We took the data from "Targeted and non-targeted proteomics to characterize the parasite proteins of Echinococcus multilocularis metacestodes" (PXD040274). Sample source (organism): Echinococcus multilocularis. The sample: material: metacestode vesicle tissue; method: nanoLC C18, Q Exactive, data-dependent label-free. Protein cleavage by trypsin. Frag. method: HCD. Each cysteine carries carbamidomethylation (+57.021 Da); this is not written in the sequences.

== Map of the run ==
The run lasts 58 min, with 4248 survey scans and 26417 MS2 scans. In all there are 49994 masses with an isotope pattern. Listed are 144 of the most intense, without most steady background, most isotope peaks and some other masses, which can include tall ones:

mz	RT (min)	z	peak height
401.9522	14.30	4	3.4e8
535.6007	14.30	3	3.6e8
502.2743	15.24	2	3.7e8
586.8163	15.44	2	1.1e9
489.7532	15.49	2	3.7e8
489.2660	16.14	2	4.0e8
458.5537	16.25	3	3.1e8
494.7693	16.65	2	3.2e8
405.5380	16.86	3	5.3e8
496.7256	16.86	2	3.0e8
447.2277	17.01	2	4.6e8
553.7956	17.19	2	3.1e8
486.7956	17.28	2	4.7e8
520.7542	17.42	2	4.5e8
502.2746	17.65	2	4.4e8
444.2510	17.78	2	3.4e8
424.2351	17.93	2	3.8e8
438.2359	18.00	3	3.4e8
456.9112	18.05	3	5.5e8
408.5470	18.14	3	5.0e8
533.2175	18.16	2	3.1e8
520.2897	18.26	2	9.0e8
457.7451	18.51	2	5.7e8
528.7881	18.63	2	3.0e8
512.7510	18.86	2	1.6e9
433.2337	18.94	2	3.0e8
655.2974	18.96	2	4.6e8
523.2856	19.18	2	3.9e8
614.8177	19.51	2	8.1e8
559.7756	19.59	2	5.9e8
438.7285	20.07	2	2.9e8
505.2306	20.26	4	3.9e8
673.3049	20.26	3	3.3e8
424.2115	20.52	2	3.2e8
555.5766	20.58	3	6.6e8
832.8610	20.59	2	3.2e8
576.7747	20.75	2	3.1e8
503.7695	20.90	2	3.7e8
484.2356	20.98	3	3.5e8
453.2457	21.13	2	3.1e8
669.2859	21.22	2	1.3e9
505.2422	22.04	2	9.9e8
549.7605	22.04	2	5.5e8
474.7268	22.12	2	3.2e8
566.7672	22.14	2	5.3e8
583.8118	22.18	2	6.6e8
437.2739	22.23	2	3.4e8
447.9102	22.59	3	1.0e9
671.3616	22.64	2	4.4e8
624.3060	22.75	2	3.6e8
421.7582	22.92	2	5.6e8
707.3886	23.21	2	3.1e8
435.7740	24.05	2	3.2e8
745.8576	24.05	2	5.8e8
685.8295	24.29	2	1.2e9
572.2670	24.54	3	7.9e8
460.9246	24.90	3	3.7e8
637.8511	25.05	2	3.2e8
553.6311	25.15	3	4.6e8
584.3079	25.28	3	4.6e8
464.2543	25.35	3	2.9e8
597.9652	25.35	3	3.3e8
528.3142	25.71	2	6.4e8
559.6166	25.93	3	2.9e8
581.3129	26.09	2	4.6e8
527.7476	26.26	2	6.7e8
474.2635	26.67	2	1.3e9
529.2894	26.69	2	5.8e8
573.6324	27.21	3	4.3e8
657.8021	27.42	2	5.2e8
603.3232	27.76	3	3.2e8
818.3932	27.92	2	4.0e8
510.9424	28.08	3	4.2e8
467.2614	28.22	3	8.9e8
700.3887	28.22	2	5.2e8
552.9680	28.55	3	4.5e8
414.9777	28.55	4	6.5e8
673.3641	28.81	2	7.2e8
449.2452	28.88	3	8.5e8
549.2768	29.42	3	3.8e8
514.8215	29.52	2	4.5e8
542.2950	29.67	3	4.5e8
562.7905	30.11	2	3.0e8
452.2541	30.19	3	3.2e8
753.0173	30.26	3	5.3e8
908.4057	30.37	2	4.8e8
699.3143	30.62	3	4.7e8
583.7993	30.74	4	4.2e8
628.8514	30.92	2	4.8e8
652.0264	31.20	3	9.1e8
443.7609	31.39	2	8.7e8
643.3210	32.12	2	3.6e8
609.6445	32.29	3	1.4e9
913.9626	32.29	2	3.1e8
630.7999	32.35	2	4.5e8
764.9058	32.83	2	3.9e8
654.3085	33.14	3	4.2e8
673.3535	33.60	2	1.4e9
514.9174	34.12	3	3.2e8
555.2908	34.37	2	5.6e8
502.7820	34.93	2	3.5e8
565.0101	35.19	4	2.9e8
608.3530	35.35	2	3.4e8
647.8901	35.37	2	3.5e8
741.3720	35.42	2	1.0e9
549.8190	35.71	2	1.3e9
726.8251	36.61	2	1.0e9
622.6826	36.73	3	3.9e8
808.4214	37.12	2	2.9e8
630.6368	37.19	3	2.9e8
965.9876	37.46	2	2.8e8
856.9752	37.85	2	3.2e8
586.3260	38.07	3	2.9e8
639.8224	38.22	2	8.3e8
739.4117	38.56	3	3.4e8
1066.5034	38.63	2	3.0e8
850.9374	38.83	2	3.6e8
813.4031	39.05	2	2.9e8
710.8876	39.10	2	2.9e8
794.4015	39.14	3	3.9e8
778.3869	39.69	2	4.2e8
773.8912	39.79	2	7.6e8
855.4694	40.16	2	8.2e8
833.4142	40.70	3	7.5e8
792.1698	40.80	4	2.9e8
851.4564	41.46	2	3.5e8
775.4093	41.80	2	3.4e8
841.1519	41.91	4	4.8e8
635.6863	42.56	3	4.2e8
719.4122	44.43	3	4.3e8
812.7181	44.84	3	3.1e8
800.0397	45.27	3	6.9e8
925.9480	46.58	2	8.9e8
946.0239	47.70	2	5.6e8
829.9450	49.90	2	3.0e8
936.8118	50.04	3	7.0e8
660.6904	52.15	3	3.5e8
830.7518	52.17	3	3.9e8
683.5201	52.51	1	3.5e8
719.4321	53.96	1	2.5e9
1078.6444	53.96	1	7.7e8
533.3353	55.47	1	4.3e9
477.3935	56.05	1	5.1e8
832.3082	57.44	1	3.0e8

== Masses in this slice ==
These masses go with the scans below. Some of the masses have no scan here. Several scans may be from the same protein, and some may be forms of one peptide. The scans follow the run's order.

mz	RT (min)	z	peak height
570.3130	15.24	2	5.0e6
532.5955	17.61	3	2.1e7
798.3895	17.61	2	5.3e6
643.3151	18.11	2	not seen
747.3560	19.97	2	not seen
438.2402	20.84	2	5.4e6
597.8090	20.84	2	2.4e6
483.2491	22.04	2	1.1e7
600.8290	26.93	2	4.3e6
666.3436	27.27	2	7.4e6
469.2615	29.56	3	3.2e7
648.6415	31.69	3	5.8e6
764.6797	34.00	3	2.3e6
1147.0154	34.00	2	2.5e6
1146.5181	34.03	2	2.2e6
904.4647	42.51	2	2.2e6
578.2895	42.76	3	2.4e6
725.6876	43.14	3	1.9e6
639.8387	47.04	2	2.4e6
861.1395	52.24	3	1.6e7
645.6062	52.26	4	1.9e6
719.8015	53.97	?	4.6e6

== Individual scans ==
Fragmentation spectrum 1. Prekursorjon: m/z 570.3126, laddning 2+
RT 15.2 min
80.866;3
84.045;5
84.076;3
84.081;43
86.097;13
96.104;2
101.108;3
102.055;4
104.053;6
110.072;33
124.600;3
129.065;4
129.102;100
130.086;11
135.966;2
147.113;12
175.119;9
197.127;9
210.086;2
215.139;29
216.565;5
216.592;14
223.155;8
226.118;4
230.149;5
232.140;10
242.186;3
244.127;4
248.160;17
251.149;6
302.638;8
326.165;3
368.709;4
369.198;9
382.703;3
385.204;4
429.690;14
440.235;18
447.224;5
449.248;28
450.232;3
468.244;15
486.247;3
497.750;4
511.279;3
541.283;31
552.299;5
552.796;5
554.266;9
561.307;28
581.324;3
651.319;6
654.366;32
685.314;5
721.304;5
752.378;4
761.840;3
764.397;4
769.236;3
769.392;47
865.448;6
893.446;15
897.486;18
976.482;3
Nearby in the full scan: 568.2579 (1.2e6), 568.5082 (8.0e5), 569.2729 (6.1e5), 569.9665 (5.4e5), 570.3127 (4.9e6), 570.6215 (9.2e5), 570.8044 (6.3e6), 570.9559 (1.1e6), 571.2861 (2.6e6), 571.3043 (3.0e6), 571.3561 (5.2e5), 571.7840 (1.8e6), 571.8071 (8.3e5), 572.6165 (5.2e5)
Shortlist:
- EIKDLTAHGR | secure
Peak annotations: 84.045 (Imm-E-H2O), 84.081 (Imm-K-NH3), 86.097 (Imm-L/I), 101.108 (Imm-K), 102.055 (a1), 110.072 (Imm-H), 175.119 (y1), 215.139 (a2), 232.140 (y2), 242.186 (internal IK), 244.127 (internal KD), 369.198 (y3), 385.204 (y7++), 440.235 (y4), 449.248 (y8++), 468.244 (b4-H2O), 541.283 (y5), 561.307 (prec-H2O++), 581.324 (b5-H2O), 654.366 (y6), 769.392 (y7), 897.486 (y8)

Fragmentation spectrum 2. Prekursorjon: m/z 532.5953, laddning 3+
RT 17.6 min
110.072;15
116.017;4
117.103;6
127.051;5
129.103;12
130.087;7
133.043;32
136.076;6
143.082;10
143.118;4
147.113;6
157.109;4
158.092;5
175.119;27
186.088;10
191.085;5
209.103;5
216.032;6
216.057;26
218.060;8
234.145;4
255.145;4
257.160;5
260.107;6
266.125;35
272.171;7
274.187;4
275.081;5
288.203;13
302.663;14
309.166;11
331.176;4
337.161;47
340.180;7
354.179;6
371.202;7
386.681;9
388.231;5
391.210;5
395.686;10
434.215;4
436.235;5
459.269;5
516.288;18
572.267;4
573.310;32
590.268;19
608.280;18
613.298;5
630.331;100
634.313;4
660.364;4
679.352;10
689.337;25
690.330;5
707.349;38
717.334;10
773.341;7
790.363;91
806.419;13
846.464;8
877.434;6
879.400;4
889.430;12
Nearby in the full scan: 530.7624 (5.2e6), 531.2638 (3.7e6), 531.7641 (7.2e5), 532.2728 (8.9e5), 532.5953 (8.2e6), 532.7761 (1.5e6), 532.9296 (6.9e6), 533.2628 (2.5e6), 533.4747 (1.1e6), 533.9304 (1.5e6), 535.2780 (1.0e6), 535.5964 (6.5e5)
Shortlist:
- AGHAPSSVVCGGGANVR | secure
Peak annotations: 110.072 (Imm-H), 133.043 (Imm-C(cam)), 157.109 (y1-H2O), 158.092 (y1-NH3), 175.119 (y1), 186.088 (internal AN), 209.103 (internal HA), 218.060 (internal CG), 257.160 (y2-NH3), 260.107 (internal VC), 266.125 (b3), 274.187 (y2), 275.081 (internal CGG), 309.166 (a4), 337.161 (b4), 354.179 (b8++), 371.202 (y3-NH3), 388.231 (y3), 395.686 (y8++), 434.215 (b5), 459.269 (y4), 516.288 (y5), 573.310 (y6), 590.268 (b7-H2O), 608.280 (b7), 613.298 (y7-NH3), 630.331 (y7), 679.352 (a8), 689.337 (b8-H2O), 707.349 (b8), 773.341 (y8-NH3), 790.363 (y8), 806.419 (b9), 889.430 (y9)

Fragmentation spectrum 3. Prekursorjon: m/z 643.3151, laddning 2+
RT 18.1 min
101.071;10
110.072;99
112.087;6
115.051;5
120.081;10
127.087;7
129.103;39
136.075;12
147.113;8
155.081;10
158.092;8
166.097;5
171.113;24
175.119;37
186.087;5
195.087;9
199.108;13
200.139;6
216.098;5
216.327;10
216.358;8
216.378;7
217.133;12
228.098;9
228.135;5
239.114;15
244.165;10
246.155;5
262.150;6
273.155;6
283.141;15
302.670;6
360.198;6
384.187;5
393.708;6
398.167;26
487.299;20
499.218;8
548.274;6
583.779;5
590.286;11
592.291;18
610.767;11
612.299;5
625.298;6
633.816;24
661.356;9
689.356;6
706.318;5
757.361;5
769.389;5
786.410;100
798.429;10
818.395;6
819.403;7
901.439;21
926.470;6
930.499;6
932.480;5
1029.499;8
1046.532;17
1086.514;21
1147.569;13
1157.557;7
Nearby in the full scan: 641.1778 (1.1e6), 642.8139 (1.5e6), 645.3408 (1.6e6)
Shortlist:
- TPGQDPSDQLAR with an M+1 precursor | secure
Peak annotations: 101.071 (Imm-Q), 112.087 (Imm-R-NH3), 158.092 (y1-NH3), 171.113 (a2), 175.119 (y1), 199.108 (b2), 228.135 (a3), 246.155 (y2), 283.141 (internal PGQ), 384.187 (b4), 393.708 (y7++), 398.167 (internal PGQD), 487.299 (y4), 499.218 (b5), 583.779 (y11-NH3++), 592.291 (y11++), 612.299 (internal PSDQLA), 633.816 (prec-H2O++), 689.356 (y6), 769.389 (y7-NH3), 786.410 (y7), 901.439 (y8), 1029.499 (y9), 1086.514 (y10)

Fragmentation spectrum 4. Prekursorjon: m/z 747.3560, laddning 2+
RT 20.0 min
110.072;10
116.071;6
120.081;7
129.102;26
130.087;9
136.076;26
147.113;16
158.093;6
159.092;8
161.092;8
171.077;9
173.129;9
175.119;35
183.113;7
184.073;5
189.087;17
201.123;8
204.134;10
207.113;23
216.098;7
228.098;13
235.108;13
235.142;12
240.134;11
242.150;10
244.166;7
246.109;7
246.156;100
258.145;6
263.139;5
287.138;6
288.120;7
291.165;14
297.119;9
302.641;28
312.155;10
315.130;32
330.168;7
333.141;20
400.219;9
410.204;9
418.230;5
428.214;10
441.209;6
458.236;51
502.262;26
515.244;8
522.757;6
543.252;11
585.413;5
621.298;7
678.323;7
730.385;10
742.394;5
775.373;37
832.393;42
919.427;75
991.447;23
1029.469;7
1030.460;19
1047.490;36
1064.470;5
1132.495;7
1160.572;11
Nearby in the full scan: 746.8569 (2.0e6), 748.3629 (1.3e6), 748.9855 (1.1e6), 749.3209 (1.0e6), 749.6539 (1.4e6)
Shortlist:
- STGSIQSGPGYPDAR with an M+1 precursor | secure
Peak annotations: 136.076 (Imm-Y), 158.093 (y1-NH3), 161.092 (a2), 171.077 (b2-H2O), 173.129 (internal SI-CO), 175.119 (y1), 183.113 (internal SI-H2O), 189.087 (b2), 201.123 (internal SI), 216.098 (internal QS), 228.098 (b3-H2O), 240.134 (internal GSI-H2O), 242.150 (internal IQ), 246.109 (b3), 246.156 (y2), 258.145 (internal GSI), 315.130 (b4-H2O), 333.141 (b4), 428.214 (b5-H2O), 441.209 (y4-NH3), 458.236 (y4), 515.244 (y10-H2O++), 621.298 (y5), 678.323 (y6), 775.373 (y7), 832.393 (y8), 919.427 (y9), 1029.469 (y10-H2O), 1030.460 (y10-NH3), 1047.490 (y10), 1160.572 (y11)

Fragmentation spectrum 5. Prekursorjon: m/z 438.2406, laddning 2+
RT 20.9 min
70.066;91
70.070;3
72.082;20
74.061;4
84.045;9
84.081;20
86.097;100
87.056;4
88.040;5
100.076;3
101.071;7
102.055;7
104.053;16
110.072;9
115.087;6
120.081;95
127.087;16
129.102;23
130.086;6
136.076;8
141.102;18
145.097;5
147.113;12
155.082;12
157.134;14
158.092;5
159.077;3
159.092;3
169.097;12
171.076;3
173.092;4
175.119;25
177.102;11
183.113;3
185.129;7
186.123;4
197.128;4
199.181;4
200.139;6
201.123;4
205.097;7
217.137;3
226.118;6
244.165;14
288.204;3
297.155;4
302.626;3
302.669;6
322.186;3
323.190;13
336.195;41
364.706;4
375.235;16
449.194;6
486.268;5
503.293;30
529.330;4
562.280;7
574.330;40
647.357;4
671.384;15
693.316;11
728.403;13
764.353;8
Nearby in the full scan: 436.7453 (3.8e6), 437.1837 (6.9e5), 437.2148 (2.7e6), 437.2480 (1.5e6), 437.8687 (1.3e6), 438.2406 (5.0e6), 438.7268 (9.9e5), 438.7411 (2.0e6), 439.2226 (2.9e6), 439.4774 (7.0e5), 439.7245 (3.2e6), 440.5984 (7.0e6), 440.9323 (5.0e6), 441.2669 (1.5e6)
Shortlist:
- FGPAQSLR | secure
Peak annotations: 70.066 (Imm-P), 84.045 (Imm-Q-NH3), 86.097 (Imm-L/I), 101.071 (Imm-Q), 120.081 (Imm-F), 127.087 (internal GP-CO), 141.102 (internal PA-CO), 155.082 (internal GP), 158.092 (y1-NH3), 169.097 (internal PA), 175.119 (y1), 177.102 (a2), 183.113 (internal SL-H2O), 201.123 (internal SL), 205.097 (b2), 226.118 (internal GPA), 288.204 (y2), 297.155 (internal PAQ), 336.195 (y6++), 364.706 (y7++), 375.235 (y3), 486.268 (y4-NH3), 503.293 (y4), 574.330 (y5), 671.384 (y6), 728.403 (y7)
Probable co-eluting peptide: IAMLCNR [z=2] - 185.129 (b2), 449.194 (y3), 562.280 (y4), 693.316 (y5), 764.353 (y6)

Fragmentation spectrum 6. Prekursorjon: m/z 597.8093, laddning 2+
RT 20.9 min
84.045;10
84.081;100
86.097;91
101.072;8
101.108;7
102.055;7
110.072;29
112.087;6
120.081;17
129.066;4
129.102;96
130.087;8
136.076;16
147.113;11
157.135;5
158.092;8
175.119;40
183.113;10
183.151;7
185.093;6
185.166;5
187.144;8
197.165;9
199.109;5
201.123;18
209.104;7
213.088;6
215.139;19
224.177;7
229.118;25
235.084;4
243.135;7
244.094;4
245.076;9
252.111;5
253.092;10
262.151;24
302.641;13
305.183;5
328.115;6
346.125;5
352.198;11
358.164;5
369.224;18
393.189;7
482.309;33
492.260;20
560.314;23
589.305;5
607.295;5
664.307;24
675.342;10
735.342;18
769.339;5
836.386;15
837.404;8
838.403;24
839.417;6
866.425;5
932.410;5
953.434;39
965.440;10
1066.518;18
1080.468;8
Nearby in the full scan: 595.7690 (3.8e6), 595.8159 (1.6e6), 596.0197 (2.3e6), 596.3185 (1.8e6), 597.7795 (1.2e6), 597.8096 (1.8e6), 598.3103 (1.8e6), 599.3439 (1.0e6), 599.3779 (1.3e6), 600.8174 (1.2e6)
Shortlist:
- KLDYDLNSAR | secure
Peak annotations: 84.081 (Imm-K-NH3), 86.097 (Imm-L/I), 101.108 (a1), 112.087 (Imm-R-NH3), 136.076 (Imm-Y), 158.092 (y1-NH3), 175.119 (y1), 224.177 (b2-H2O), 560.314 (y5), 675.342 (y6), 838.403 (y7), 953.434 (y8), 1066.518 (y9)

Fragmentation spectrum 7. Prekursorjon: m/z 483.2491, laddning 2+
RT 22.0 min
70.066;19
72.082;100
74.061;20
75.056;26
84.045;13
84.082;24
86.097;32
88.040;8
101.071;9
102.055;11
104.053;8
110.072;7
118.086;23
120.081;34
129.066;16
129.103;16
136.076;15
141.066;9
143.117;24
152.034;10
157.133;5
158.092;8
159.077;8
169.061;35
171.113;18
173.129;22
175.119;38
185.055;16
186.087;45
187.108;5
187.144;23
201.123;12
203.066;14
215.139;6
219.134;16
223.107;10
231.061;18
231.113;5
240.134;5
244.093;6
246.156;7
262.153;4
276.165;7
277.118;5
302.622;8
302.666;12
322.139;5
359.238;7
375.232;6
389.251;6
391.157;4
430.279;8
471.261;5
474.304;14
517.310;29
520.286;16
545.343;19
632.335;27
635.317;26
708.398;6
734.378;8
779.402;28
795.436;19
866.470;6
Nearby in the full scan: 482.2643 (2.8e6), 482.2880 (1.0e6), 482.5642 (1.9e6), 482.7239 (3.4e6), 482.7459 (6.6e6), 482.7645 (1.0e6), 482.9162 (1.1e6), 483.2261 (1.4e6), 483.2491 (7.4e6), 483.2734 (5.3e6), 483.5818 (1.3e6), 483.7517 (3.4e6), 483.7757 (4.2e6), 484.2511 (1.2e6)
Shortlist:
- GQFDSALAR with an M+1 precursor | probable
Peak annotations: 84.045 (Imm-Q-NH3), 86.097 (Imm-L/I), 88.040 (Imm-D), 101.071 (Imm-Q), 120.081 (Imm-F), 158.092 (a2), 169.061 (b2-NH3), 175.119 (y1), 186.087 (b2), 246.156 (y2), 359.238 (y3), 430.279 (y4), 517.310 (y5), 632.335 (y6), 779.402 (y7)
Probable co-eluting peptide: VASYAVISR [z=2] - 171.113 (b2), 262.153 (y2), 375.232 (y3), 474.304 (y4), 545.343 (y5), 708.398 (y6), 795.436 (y7), 866.470 (y8)

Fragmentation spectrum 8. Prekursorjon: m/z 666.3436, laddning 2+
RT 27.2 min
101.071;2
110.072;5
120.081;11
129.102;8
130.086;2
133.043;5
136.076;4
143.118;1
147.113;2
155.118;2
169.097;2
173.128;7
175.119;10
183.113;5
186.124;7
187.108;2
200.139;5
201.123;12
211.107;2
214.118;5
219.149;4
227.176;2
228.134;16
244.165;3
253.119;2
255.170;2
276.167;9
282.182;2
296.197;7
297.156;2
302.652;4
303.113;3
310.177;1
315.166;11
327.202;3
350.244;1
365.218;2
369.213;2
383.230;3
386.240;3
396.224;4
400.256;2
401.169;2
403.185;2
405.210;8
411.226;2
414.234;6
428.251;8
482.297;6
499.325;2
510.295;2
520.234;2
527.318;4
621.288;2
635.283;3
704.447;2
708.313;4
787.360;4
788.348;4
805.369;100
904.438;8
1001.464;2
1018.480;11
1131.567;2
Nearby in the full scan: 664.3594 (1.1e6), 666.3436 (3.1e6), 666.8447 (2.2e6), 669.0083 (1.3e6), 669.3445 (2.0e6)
Shortlist:
- LSLNVPSTDETR | secure
Peak annotations: 173.128 (a2), 175.119 (y1), 183.113 (b2-H2O), 186.124 (internal NV-CO), 200.139 (internal LN-CO), 201.123 (b2), 214.118 (internal NV), 228.134 (internal LN), 276.167 (y2), 296.197 (b3-H2O), 297.156 (internal SLN-H2O), 315.166 (internal SLN), 327.202 (internal LNV), 400.256 (a4), 401.169 (internal PSTD), 403.185 (y7++), 405.210 (y3), 411.226 (b4-NH3), 414.234 (internal SLNV), 428.251 (b4), 499.325 (a5), 510.295 (b5-NH3), 520.234 (y4), 527.318 (b5), 621.288 (y5), 708.313 (y6), 787.360 (y7-H2O), 788.348 (y7-NH3), 805.369 (y7), 904.438 (y8), 1018.480 (y9), 1131.567 (y10)

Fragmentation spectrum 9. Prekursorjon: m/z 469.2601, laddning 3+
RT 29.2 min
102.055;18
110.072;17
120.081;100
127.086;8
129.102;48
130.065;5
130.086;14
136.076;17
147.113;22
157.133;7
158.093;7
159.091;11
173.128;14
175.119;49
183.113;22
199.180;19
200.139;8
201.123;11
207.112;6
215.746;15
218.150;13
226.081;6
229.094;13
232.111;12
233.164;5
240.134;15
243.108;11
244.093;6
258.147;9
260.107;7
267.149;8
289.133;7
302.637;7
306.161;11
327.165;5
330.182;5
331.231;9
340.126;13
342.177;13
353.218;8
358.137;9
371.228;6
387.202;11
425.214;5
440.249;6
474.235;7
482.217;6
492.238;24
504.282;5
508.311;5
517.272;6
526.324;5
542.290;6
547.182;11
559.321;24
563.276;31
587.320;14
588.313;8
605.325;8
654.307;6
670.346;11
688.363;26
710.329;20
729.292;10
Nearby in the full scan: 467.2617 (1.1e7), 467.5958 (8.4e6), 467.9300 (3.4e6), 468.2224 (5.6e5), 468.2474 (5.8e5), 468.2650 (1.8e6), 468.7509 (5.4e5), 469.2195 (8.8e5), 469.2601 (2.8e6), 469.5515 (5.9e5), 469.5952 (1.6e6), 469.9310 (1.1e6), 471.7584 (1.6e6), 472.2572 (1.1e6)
Shortlist:
- EKISFLENNLAK | secure
Peak annotations: 102.055 (a1), 120.081 (Imm-F), 129.102 (y1-H2O), 130.086 (y1-NH3), 147.113 (y1), 200.139 (y2-H2O), 201.123 (y2-NH3), 218.150 (y2), 240.134 (b2-H2O), 258.147 (b2), 331.231 (y3), 340.126 (internal ENN-H2O), 342.177 (internal NNL), 353.218 (b3-H2O), 358.137 (internal ENN), 371.228 (b3), 440.249 (b4-H2O), 542.290 (y5-NH3), 559.321 (y5), 587.320 (b5-H2O), 605.325 (b5), 670.346 (y6-H2O), 688.363 (y6)

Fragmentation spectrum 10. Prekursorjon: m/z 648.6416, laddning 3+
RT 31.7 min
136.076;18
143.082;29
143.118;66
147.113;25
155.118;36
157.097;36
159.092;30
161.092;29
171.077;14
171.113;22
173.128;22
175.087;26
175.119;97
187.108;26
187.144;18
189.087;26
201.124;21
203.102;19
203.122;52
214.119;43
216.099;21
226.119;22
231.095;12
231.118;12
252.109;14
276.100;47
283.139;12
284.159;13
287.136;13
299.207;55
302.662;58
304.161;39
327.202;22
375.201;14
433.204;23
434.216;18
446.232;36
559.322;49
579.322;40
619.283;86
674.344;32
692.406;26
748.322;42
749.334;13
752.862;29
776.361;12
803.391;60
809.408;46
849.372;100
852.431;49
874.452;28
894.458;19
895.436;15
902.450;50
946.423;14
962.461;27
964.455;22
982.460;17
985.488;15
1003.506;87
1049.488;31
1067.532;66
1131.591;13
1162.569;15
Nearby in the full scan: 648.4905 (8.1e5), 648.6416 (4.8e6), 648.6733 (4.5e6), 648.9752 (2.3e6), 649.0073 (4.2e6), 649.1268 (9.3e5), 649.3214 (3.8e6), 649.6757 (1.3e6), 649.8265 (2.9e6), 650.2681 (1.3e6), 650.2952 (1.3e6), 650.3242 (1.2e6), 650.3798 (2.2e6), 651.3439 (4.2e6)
Shortlist:
- STLDNHNLSITEWEER | secure
Peak annotations: 159.092 (Imm-W), 161.092 (a2), 171.077 (b2-H2O), 175.119 (y1), 189.087 (b2), 284.159 (b3-H2O), 287.136 (y2-NH3), 304.161 (y2), 433.204 (y3), 619.283 (y4), 748.322 (y5), 849.372 (y6), 895.436 (b8), 962.461 (y7), 964.455 (b9-H2O), 982.460 (b9), 1049.488 (y8), 1162.569 (y9)
Probable co-eluting peptide: GVGIISDGNKTVEDIAAER [z=3] - 157.097 (b2), 214.119 (b3), 327.202 (b4), 375.201 (y3), 446.232 (y4), 559.322 (y5), 674.344 (y6), 803.391 (y7), 1003.506 (y9)

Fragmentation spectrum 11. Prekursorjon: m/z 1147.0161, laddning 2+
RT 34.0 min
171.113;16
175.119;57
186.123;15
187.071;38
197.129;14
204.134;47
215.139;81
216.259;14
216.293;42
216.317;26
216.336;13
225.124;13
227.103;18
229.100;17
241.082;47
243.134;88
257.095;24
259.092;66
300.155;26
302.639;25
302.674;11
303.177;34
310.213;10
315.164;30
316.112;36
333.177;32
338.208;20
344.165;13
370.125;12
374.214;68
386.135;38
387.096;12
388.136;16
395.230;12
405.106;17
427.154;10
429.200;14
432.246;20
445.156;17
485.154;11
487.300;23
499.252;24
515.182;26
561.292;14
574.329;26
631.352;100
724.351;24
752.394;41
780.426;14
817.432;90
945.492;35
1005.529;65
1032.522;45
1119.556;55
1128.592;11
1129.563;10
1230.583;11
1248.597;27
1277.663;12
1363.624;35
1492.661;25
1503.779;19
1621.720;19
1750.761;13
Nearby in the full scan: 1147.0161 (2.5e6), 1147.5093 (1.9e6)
Shortlist:
- ELIGEEEEDESSQWGSLAQR with an M+1 precursor | secure
Peak annotations: 171.113 (internal IG), 175.119 (y1), 187.071 (internal GE), 215.139 (a2), 225.124 (b2-H2O), 241.082 (internal EE-H2O), 243.134 (b2), 259.092 (internal EE), 300.155 (internal IGE), 303.177 (y2), 316.112 (internal GEE), 338.208 (b3-H2O), 370.125 (internal EEE-H2O), 374.214 (y3), 388.136 (internal EEE), 395.230 (b4-H2O), 429.200 (internal IGEE), 445.156 (internal GEEE), 487.300 (y4), 574.329 (y5), 631.352 (y6), 817.432 (y7), 945.492 (y8), 1032.522 (y9), 1119.556 (y10), 1230.583 (y11-H2O), 1248.597 (y11), 1363.624 (y12), 1492.661 (y13), 1621.720 (y14), 1750.761 (y15)

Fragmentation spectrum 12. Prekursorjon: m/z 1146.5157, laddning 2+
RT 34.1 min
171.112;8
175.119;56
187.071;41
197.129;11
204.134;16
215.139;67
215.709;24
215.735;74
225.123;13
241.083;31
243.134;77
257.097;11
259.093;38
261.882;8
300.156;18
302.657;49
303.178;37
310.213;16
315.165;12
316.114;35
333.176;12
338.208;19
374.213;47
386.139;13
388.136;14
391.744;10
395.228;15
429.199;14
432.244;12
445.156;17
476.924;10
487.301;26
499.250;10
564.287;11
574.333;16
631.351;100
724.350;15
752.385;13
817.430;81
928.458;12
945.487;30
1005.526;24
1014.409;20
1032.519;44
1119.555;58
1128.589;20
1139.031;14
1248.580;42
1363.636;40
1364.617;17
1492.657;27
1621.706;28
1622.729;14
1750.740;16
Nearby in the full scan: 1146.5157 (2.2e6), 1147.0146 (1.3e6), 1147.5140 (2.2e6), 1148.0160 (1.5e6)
Shortlist:
- ELIGEEEEDESSQWGSLAQR | secure
Peak annotations: 171.112 (internal IG), 175.119 (y1), 187.071 (internal GE), 215.139 (a2), 225.123 (b2-H2O), 241.083 (internal EE-H2O), 243.134 (b2), 259.093 (internal EE), 300.156 (internal IGE), 303.178 (y2), 316.114 (internal GEE), 338.208 (b3-H2O), 374.213 (y3), 388.136 (internal EEE), 395.228 (b4-H2O), 429.199 (internal IGEE), 445.156 (internal GEEE), 487.301 (y4), 574.333 (y5), 631.351 (y6), 817.430 (y7), 928.458 (y8-NH3), 945.487 (y8), 1032.519 (y9), 1119.555 (y10), 1248.580 (y11), 1363.636 (y12), 1492.657 (y13), 1621.706 (y14), 1750.740 (y15)

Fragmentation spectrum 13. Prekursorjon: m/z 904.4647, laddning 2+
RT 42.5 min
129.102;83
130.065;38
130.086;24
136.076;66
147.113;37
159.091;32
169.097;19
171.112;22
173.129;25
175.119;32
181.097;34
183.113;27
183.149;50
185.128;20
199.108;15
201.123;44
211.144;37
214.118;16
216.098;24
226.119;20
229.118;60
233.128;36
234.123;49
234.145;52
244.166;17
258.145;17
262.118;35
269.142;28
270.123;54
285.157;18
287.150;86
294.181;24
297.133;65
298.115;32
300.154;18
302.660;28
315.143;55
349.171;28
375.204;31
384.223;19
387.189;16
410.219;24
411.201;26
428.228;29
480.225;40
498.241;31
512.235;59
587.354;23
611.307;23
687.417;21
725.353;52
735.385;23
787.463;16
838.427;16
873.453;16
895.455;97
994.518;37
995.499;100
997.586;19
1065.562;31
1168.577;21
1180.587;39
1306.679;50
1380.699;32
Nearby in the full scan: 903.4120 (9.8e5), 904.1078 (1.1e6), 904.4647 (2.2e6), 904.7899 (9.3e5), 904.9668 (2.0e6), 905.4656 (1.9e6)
Shortlist:
- QWISLDAVGLNVYDSK | secure
Peak annotations: 129.102 (y1-H2O), 130.086 (y1-NH3), 136.076 (Imm-Y), 147.113 (y1), 159.091 (Imm-W), 171.112 (internal AV), 173.129 (internal IS-CO), 183.113 (internal IS-H2O), 201.123 (internal IS), 214.118 (internal NV), 229.118 (internal LD), 234.145 (y2), 285.157 (internal GLN), 287.150 (a2), 297.133 (b2-H2O), 298.115 (b2-NH3), 300.154 (internal LDA), 315.143 (b2), 349.171 (y3), 384.223 (internal VGLN), 387.189 (internal SLDA), 410.219 (b3-H2O), 411.201 (b3-NH3), 428.228 (b3), 498.241 (b4-NH3), 512.235 (y4), 611.307 (y5), 725.353 (y6), 838.427 (y7), 895.455 (y8), 994.518 (y9), 1065.562 (y10), 1180.587 (y11), 1380.699 (y13)

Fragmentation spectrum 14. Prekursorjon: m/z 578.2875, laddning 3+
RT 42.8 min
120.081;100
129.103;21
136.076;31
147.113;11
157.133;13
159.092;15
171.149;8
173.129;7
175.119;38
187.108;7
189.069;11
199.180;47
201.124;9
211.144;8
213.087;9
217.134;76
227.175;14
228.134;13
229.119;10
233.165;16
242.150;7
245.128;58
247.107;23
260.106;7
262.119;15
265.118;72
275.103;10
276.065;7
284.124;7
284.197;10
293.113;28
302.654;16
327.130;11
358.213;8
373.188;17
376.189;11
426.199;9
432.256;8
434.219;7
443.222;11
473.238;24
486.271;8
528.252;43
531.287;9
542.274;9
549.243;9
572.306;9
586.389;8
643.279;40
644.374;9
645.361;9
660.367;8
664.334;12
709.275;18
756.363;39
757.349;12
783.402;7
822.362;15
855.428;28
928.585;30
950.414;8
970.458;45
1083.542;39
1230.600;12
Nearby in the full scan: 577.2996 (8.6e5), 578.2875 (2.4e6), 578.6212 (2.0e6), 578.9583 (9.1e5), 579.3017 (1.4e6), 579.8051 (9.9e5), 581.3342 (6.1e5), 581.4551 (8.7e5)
Shortlist:
- EYLPFLDVIDSHER | secure
Peak annotations: 120.081 (Imm-F), 136.076 (Imm-Y), 175.119 (y1), 201.124 (internal LD-CO), 211.144 (internal LP), 217.134 (internal PF-CO), 229.119 (internal LD), 245.128 (internal PF), 265.118 (a2), 275.103 (b2-H2O), 293.113 (b2), 358.213 (internal LPF), 376.189 (internal FLD), 443.222 (y11+++), 473.238 (internal PFLD), 528.252 (y4), 542.274 (y9++), 572.306 (internal PFLDV), 643.279 (y5), 664.334 (y11++), 756.363 (y6), 855.428 (y7), 970.458 (y8), 1083.542 (y9), 1230.600 (y10)

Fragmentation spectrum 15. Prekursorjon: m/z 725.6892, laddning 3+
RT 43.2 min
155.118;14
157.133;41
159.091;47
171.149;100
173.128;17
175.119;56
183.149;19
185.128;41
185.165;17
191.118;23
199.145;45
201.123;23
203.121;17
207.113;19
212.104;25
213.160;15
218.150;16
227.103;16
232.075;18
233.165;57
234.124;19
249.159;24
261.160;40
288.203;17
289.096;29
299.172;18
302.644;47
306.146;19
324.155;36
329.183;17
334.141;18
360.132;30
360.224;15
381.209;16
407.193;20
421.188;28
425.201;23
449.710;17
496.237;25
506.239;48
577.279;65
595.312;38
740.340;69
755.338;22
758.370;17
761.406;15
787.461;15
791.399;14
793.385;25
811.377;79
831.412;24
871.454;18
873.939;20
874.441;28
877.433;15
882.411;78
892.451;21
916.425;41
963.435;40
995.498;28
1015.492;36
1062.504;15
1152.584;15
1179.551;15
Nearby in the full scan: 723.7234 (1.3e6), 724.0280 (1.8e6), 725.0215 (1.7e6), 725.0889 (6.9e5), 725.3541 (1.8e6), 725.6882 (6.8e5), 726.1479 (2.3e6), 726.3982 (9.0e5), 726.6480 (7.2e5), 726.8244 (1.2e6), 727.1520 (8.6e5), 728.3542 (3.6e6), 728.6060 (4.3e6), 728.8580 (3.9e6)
Shortlist:
- IFCPPETAVYLAAYACQAK with an M+2 precursor | secure
Peak annotations: 201.123 (y2-NH3), 218.150 (y2), 233.165 (a2), 261.160 (b2), 306.146 (internal AAY), 324.155 (internal PPE), 329.183 (y3-NH3), 360.132 (internal ACQ), 421.188 (b3), 425.201 (internal PPET), 496.237 (internal PPETA), 506.239 (y4), 577.279 (y5), 595.312 (internal PPETAV), 740.340 (y6), 811.377 (y7), 882.411 (y8), 916.425 (b8), 995.498 (y9), 1015.492 (b9)

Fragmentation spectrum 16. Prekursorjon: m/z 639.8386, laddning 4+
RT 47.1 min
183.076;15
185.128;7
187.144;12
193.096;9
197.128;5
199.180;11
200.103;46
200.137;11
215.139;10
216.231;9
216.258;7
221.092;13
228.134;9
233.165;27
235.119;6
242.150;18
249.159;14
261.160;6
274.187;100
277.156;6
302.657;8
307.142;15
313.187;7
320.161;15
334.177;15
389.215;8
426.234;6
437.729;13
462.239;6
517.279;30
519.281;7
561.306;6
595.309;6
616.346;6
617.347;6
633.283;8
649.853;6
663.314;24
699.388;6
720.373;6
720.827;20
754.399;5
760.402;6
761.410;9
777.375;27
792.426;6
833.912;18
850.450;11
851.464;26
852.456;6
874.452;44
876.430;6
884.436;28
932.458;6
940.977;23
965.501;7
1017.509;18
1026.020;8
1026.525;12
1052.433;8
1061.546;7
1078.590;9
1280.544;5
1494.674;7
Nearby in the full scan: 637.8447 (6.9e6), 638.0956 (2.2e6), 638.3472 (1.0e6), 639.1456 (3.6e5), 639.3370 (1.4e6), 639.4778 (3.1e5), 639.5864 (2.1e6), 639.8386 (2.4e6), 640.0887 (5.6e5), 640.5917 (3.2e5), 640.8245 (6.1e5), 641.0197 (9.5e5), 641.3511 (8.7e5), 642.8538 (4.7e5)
Shortlist:
- VGYLAGILTLLDNGHRIDEDDVR with an M+2 precursor | secure
Peak annotations: 242.150 (internal LAG), 274.187 (y2), 320.161 (b3), 334.177 (internal GYL), 389.215 (y3), 561.306 (b6), 633.283 (y5), 663.314 (y11++), 720.827 (y12++), 777.375 (y13++), 833.912 (y14++), 884.436 (y15++), 932.458 (y16-NH3++), 940.977 (y16++), 1026.020 (y18++), 1026.525 (y18++ isotope), 1061.546 (y19++)

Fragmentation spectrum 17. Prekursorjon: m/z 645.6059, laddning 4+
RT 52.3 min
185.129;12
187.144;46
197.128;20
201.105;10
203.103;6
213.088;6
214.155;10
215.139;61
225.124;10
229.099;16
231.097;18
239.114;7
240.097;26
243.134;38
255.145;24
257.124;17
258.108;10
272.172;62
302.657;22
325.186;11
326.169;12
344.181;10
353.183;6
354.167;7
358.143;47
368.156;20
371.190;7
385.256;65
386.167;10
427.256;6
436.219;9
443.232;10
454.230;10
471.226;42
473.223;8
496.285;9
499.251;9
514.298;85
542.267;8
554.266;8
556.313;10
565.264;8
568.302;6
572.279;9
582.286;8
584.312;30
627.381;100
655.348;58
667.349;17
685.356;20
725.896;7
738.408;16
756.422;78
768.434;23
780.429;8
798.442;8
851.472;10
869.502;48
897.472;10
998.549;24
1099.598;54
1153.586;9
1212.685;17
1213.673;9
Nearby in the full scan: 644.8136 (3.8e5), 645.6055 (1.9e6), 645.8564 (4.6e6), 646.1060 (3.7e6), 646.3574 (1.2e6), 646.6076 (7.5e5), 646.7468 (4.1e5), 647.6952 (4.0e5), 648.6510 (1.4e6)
Shortlist:
- LTPMELLALEQQITELELELPR | secure
Peak annotations: 185.129 (internal LA), 187.144 (a2), 197.128 (b2-H2O), 201.105 (internal PM-CO), 203.103 (internal TE-CO), 213.088 (internal TE-H2O), 215.139 (b2), 225.124 (internal EL-H2O), 229.099 (internal PM), 231.097 (internal TE), 240.097 (internal EQ-H2O), 243.134 (internal EL), 255.145 (y2-NH3), 257.124 (internal QQ), 258.108 (internal EQ), 272.172 (y2), 326.169 (internal ITE-H2O), 344.181 (internal ITE), 353.183 (internal LEQ-H2O), 358.143 (internal PME), 368.156 (internal EQQ-H2O), 371.190 (internal LEQ), 385.256 (y3), 386.167 (internal EQQ), 427.256 (internal ELLA), 443.232 (b4), 471.226 (internal PMEL), 473.223 (internal TELE), 496.285 (y4-H2O), 499.251 (internal LEQQ), 514.298 (y4), 554.266 (b5-H2O), 572.279 (b5), 584.312 (internal PMELL), 627.381 (y5), 655.348 (internal PMELLA), 667.349 (b6-H2O), 685.356 (b6), 725.896 (y12-H2O++), 738.408 (y6-H2O), 756.422 (y6), 780.429 (b7-H2O), 798.442 (b7), 851.472 (b8-H2O), 869.502 (y7), 998.549 (y8), 1099.598 (y9), 1212.685 (y10)

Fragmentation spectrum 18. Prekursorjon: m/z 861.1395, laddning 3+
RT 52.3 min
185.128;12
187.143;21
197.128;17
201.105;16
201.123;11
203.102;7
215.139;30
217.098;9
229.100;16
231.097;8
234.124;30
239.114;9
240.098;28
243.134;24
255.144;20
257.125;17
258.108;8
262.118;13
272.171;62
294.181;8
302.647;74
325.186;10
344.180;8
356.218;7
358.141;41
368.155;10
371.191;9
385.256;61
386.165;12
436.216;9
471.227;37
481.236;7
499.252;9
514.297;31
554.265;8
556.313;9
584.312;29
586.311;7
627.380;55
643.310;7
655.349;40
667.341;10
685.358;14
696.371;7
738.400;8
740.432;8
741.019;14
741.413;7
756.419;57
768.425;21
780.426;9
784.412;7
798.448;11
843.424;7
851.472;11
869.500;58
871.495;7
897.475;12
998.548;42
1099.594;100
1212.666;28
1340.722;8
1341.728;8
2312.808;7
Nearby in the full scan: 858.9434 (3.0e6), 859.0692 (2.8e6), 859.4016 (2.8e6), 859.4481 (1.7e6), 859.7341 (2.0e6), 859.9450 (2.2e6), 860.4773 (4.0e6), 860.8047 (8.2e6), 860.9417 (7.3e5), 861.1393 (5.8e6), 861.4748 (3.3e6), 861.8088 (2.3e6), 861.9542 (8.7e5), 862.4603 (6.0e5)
Shortlist:
- LTPMELLALEQQITELELELPR with an M+2 precursor | secure
Peak annotations: 185.128 (internal LA), 187.143 (a2), 197.128 (b2-H2O), 201.105 (internal PM-CO), 203.102 (internal TE-CO), 215.139 (b2), 229.100 (internal PM), 231.097 (internal TE), 240.098 (internal EQ-H2O), 243.134 (internal EL), 255.144 (y2-NH3), 257.125 (internal QQ), 258.108 (internal EQ), 272.171 (y2), 294.181 (b3-H2O), 344.180 (internal ITE), 356.218 (internal ELL), 358.141 (internal PME), 368.155 (internal EQQ-H2O), 371.191 (internal LEQ), 385.256 (y3), 386.165 (internal EQQ), 471.227 (internal PMEL), 499.252 (internal LEQQ), 514.297 (y4), 554.265 (b5-H2O), 584.312 (internal PMELL), 627.380 (y5), 655.349 (internal PMELLA), 667.341 (b6-H2O), 685.358 (b6), 738.400 (y6-H2O), 756.419 (y6), 780.426 (b7-H2O), 798.448 (b7), 851.472 (b8-H2O), 869.500 (y7), 998.548 (y8), 1099.594 (y9), 1212.666 (y10), 1340.722 (y11), 1341.728 (y11 isotope)

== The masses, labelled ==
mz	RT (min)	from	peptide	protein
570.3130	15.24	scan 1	EIKDLTAHGR	Tetraspanin (U6I058)
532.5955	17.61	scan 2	AGHAPSSVVCGGGANVR	Kinesin-like protein (A0A068YK45)
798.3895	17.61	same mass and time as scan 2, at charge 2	AGHAPSSVVCGGGANVR	Kinesin-like protein (A0A068YK45)
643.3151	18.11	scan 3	TPGQDPSDQLAR with an M+1 precursor	Ezrin (A0A068Y6H9)
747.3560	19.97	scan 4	STGSIQSGPGYPDAR with an M+1 precursor	Ezrin (A0A068Y6H9)
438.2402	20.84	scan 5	FGPAQSLR	Ezrin (A0A068Y6H9)
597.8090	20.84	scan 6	KLDYDLNSAR	Calpain 7 C02 family (A0A068YCI9)
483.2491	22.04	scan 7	GQFDSALAR with an M+1 precursor	-
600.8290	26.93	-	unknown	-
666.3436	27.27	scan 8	LSLNVPSTDETR	Ezrin (A0A068Y6H9)
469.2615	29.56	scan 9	EKISFLENNLAK	Kinesin-like protein (A0A068YK45)
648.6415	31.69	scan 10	STLDNHNLSITEWEER	Ezrin (A0A068Y6H9)
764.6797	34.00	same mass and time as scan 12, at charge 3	ELIGEEEEDESSQWGSLAQR	Kinesin-like protein (A0A068YK45)
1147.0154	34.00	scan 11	ELIGEEEEDESSQWGSLAQR with an M+1 precursor	Kinesin-like protein (A0A068YK45)
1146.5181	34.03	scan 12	ELIGEEEEDESSQWGSLAQR	Kinesin-like protein (A0A068YK45)
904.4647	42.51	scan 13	QWISLDAVGLNVYDSK	Ezrin (A0A068Y6H9)
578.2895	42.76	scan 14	EYLPFLDVIDSHER	Calpain 7 C02 family (A0A068YCI9)
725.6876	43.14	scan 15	IFCPPETAVYLAAYACQAK with an M+2 precursor	Ezrin (A0A068Y6H9)
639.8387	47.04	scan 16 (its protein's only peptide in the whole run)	VGYLAGILTLLDNGHRIDEDDVR with an M+2 precursor	Lanc protein (A0A068YE30) (rests on one peptide)
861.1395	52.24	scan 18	LTPMELLALEQQITELELELPR with an M+2 precursor	Ezrin (A0A068Y6H9)
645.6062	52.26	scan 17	LTPMELLALEQQITELELELPR	Ezrin (A0A068Y6H9)
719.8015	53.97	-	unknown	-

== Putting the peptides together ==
- Scans 2, 9, 11 and 12: 3 peptides of Kinesin-like protein (EmuJ_001025000, A0A068YK45). These scans cover residues 861-892 and 978-994 of its 996 residues.
- Scans 3, 4, 5, 8, 10, 13, 15, 17 and 18: 8 peptides of Ezrin (EmuJ_000517000, A0A068Y6H9). These scans cover residues 45-71, 84-99, 144-159, 246-267, 293-304, 528-542 and 565-576 of its 655 residues.
- Scans 6 and 14: 2 peptides of Calpain 7 C02 family (EmuJ_001000650, A0A068YCI9). These scans cover residues 199-212 and 483-492 of its 793 residues.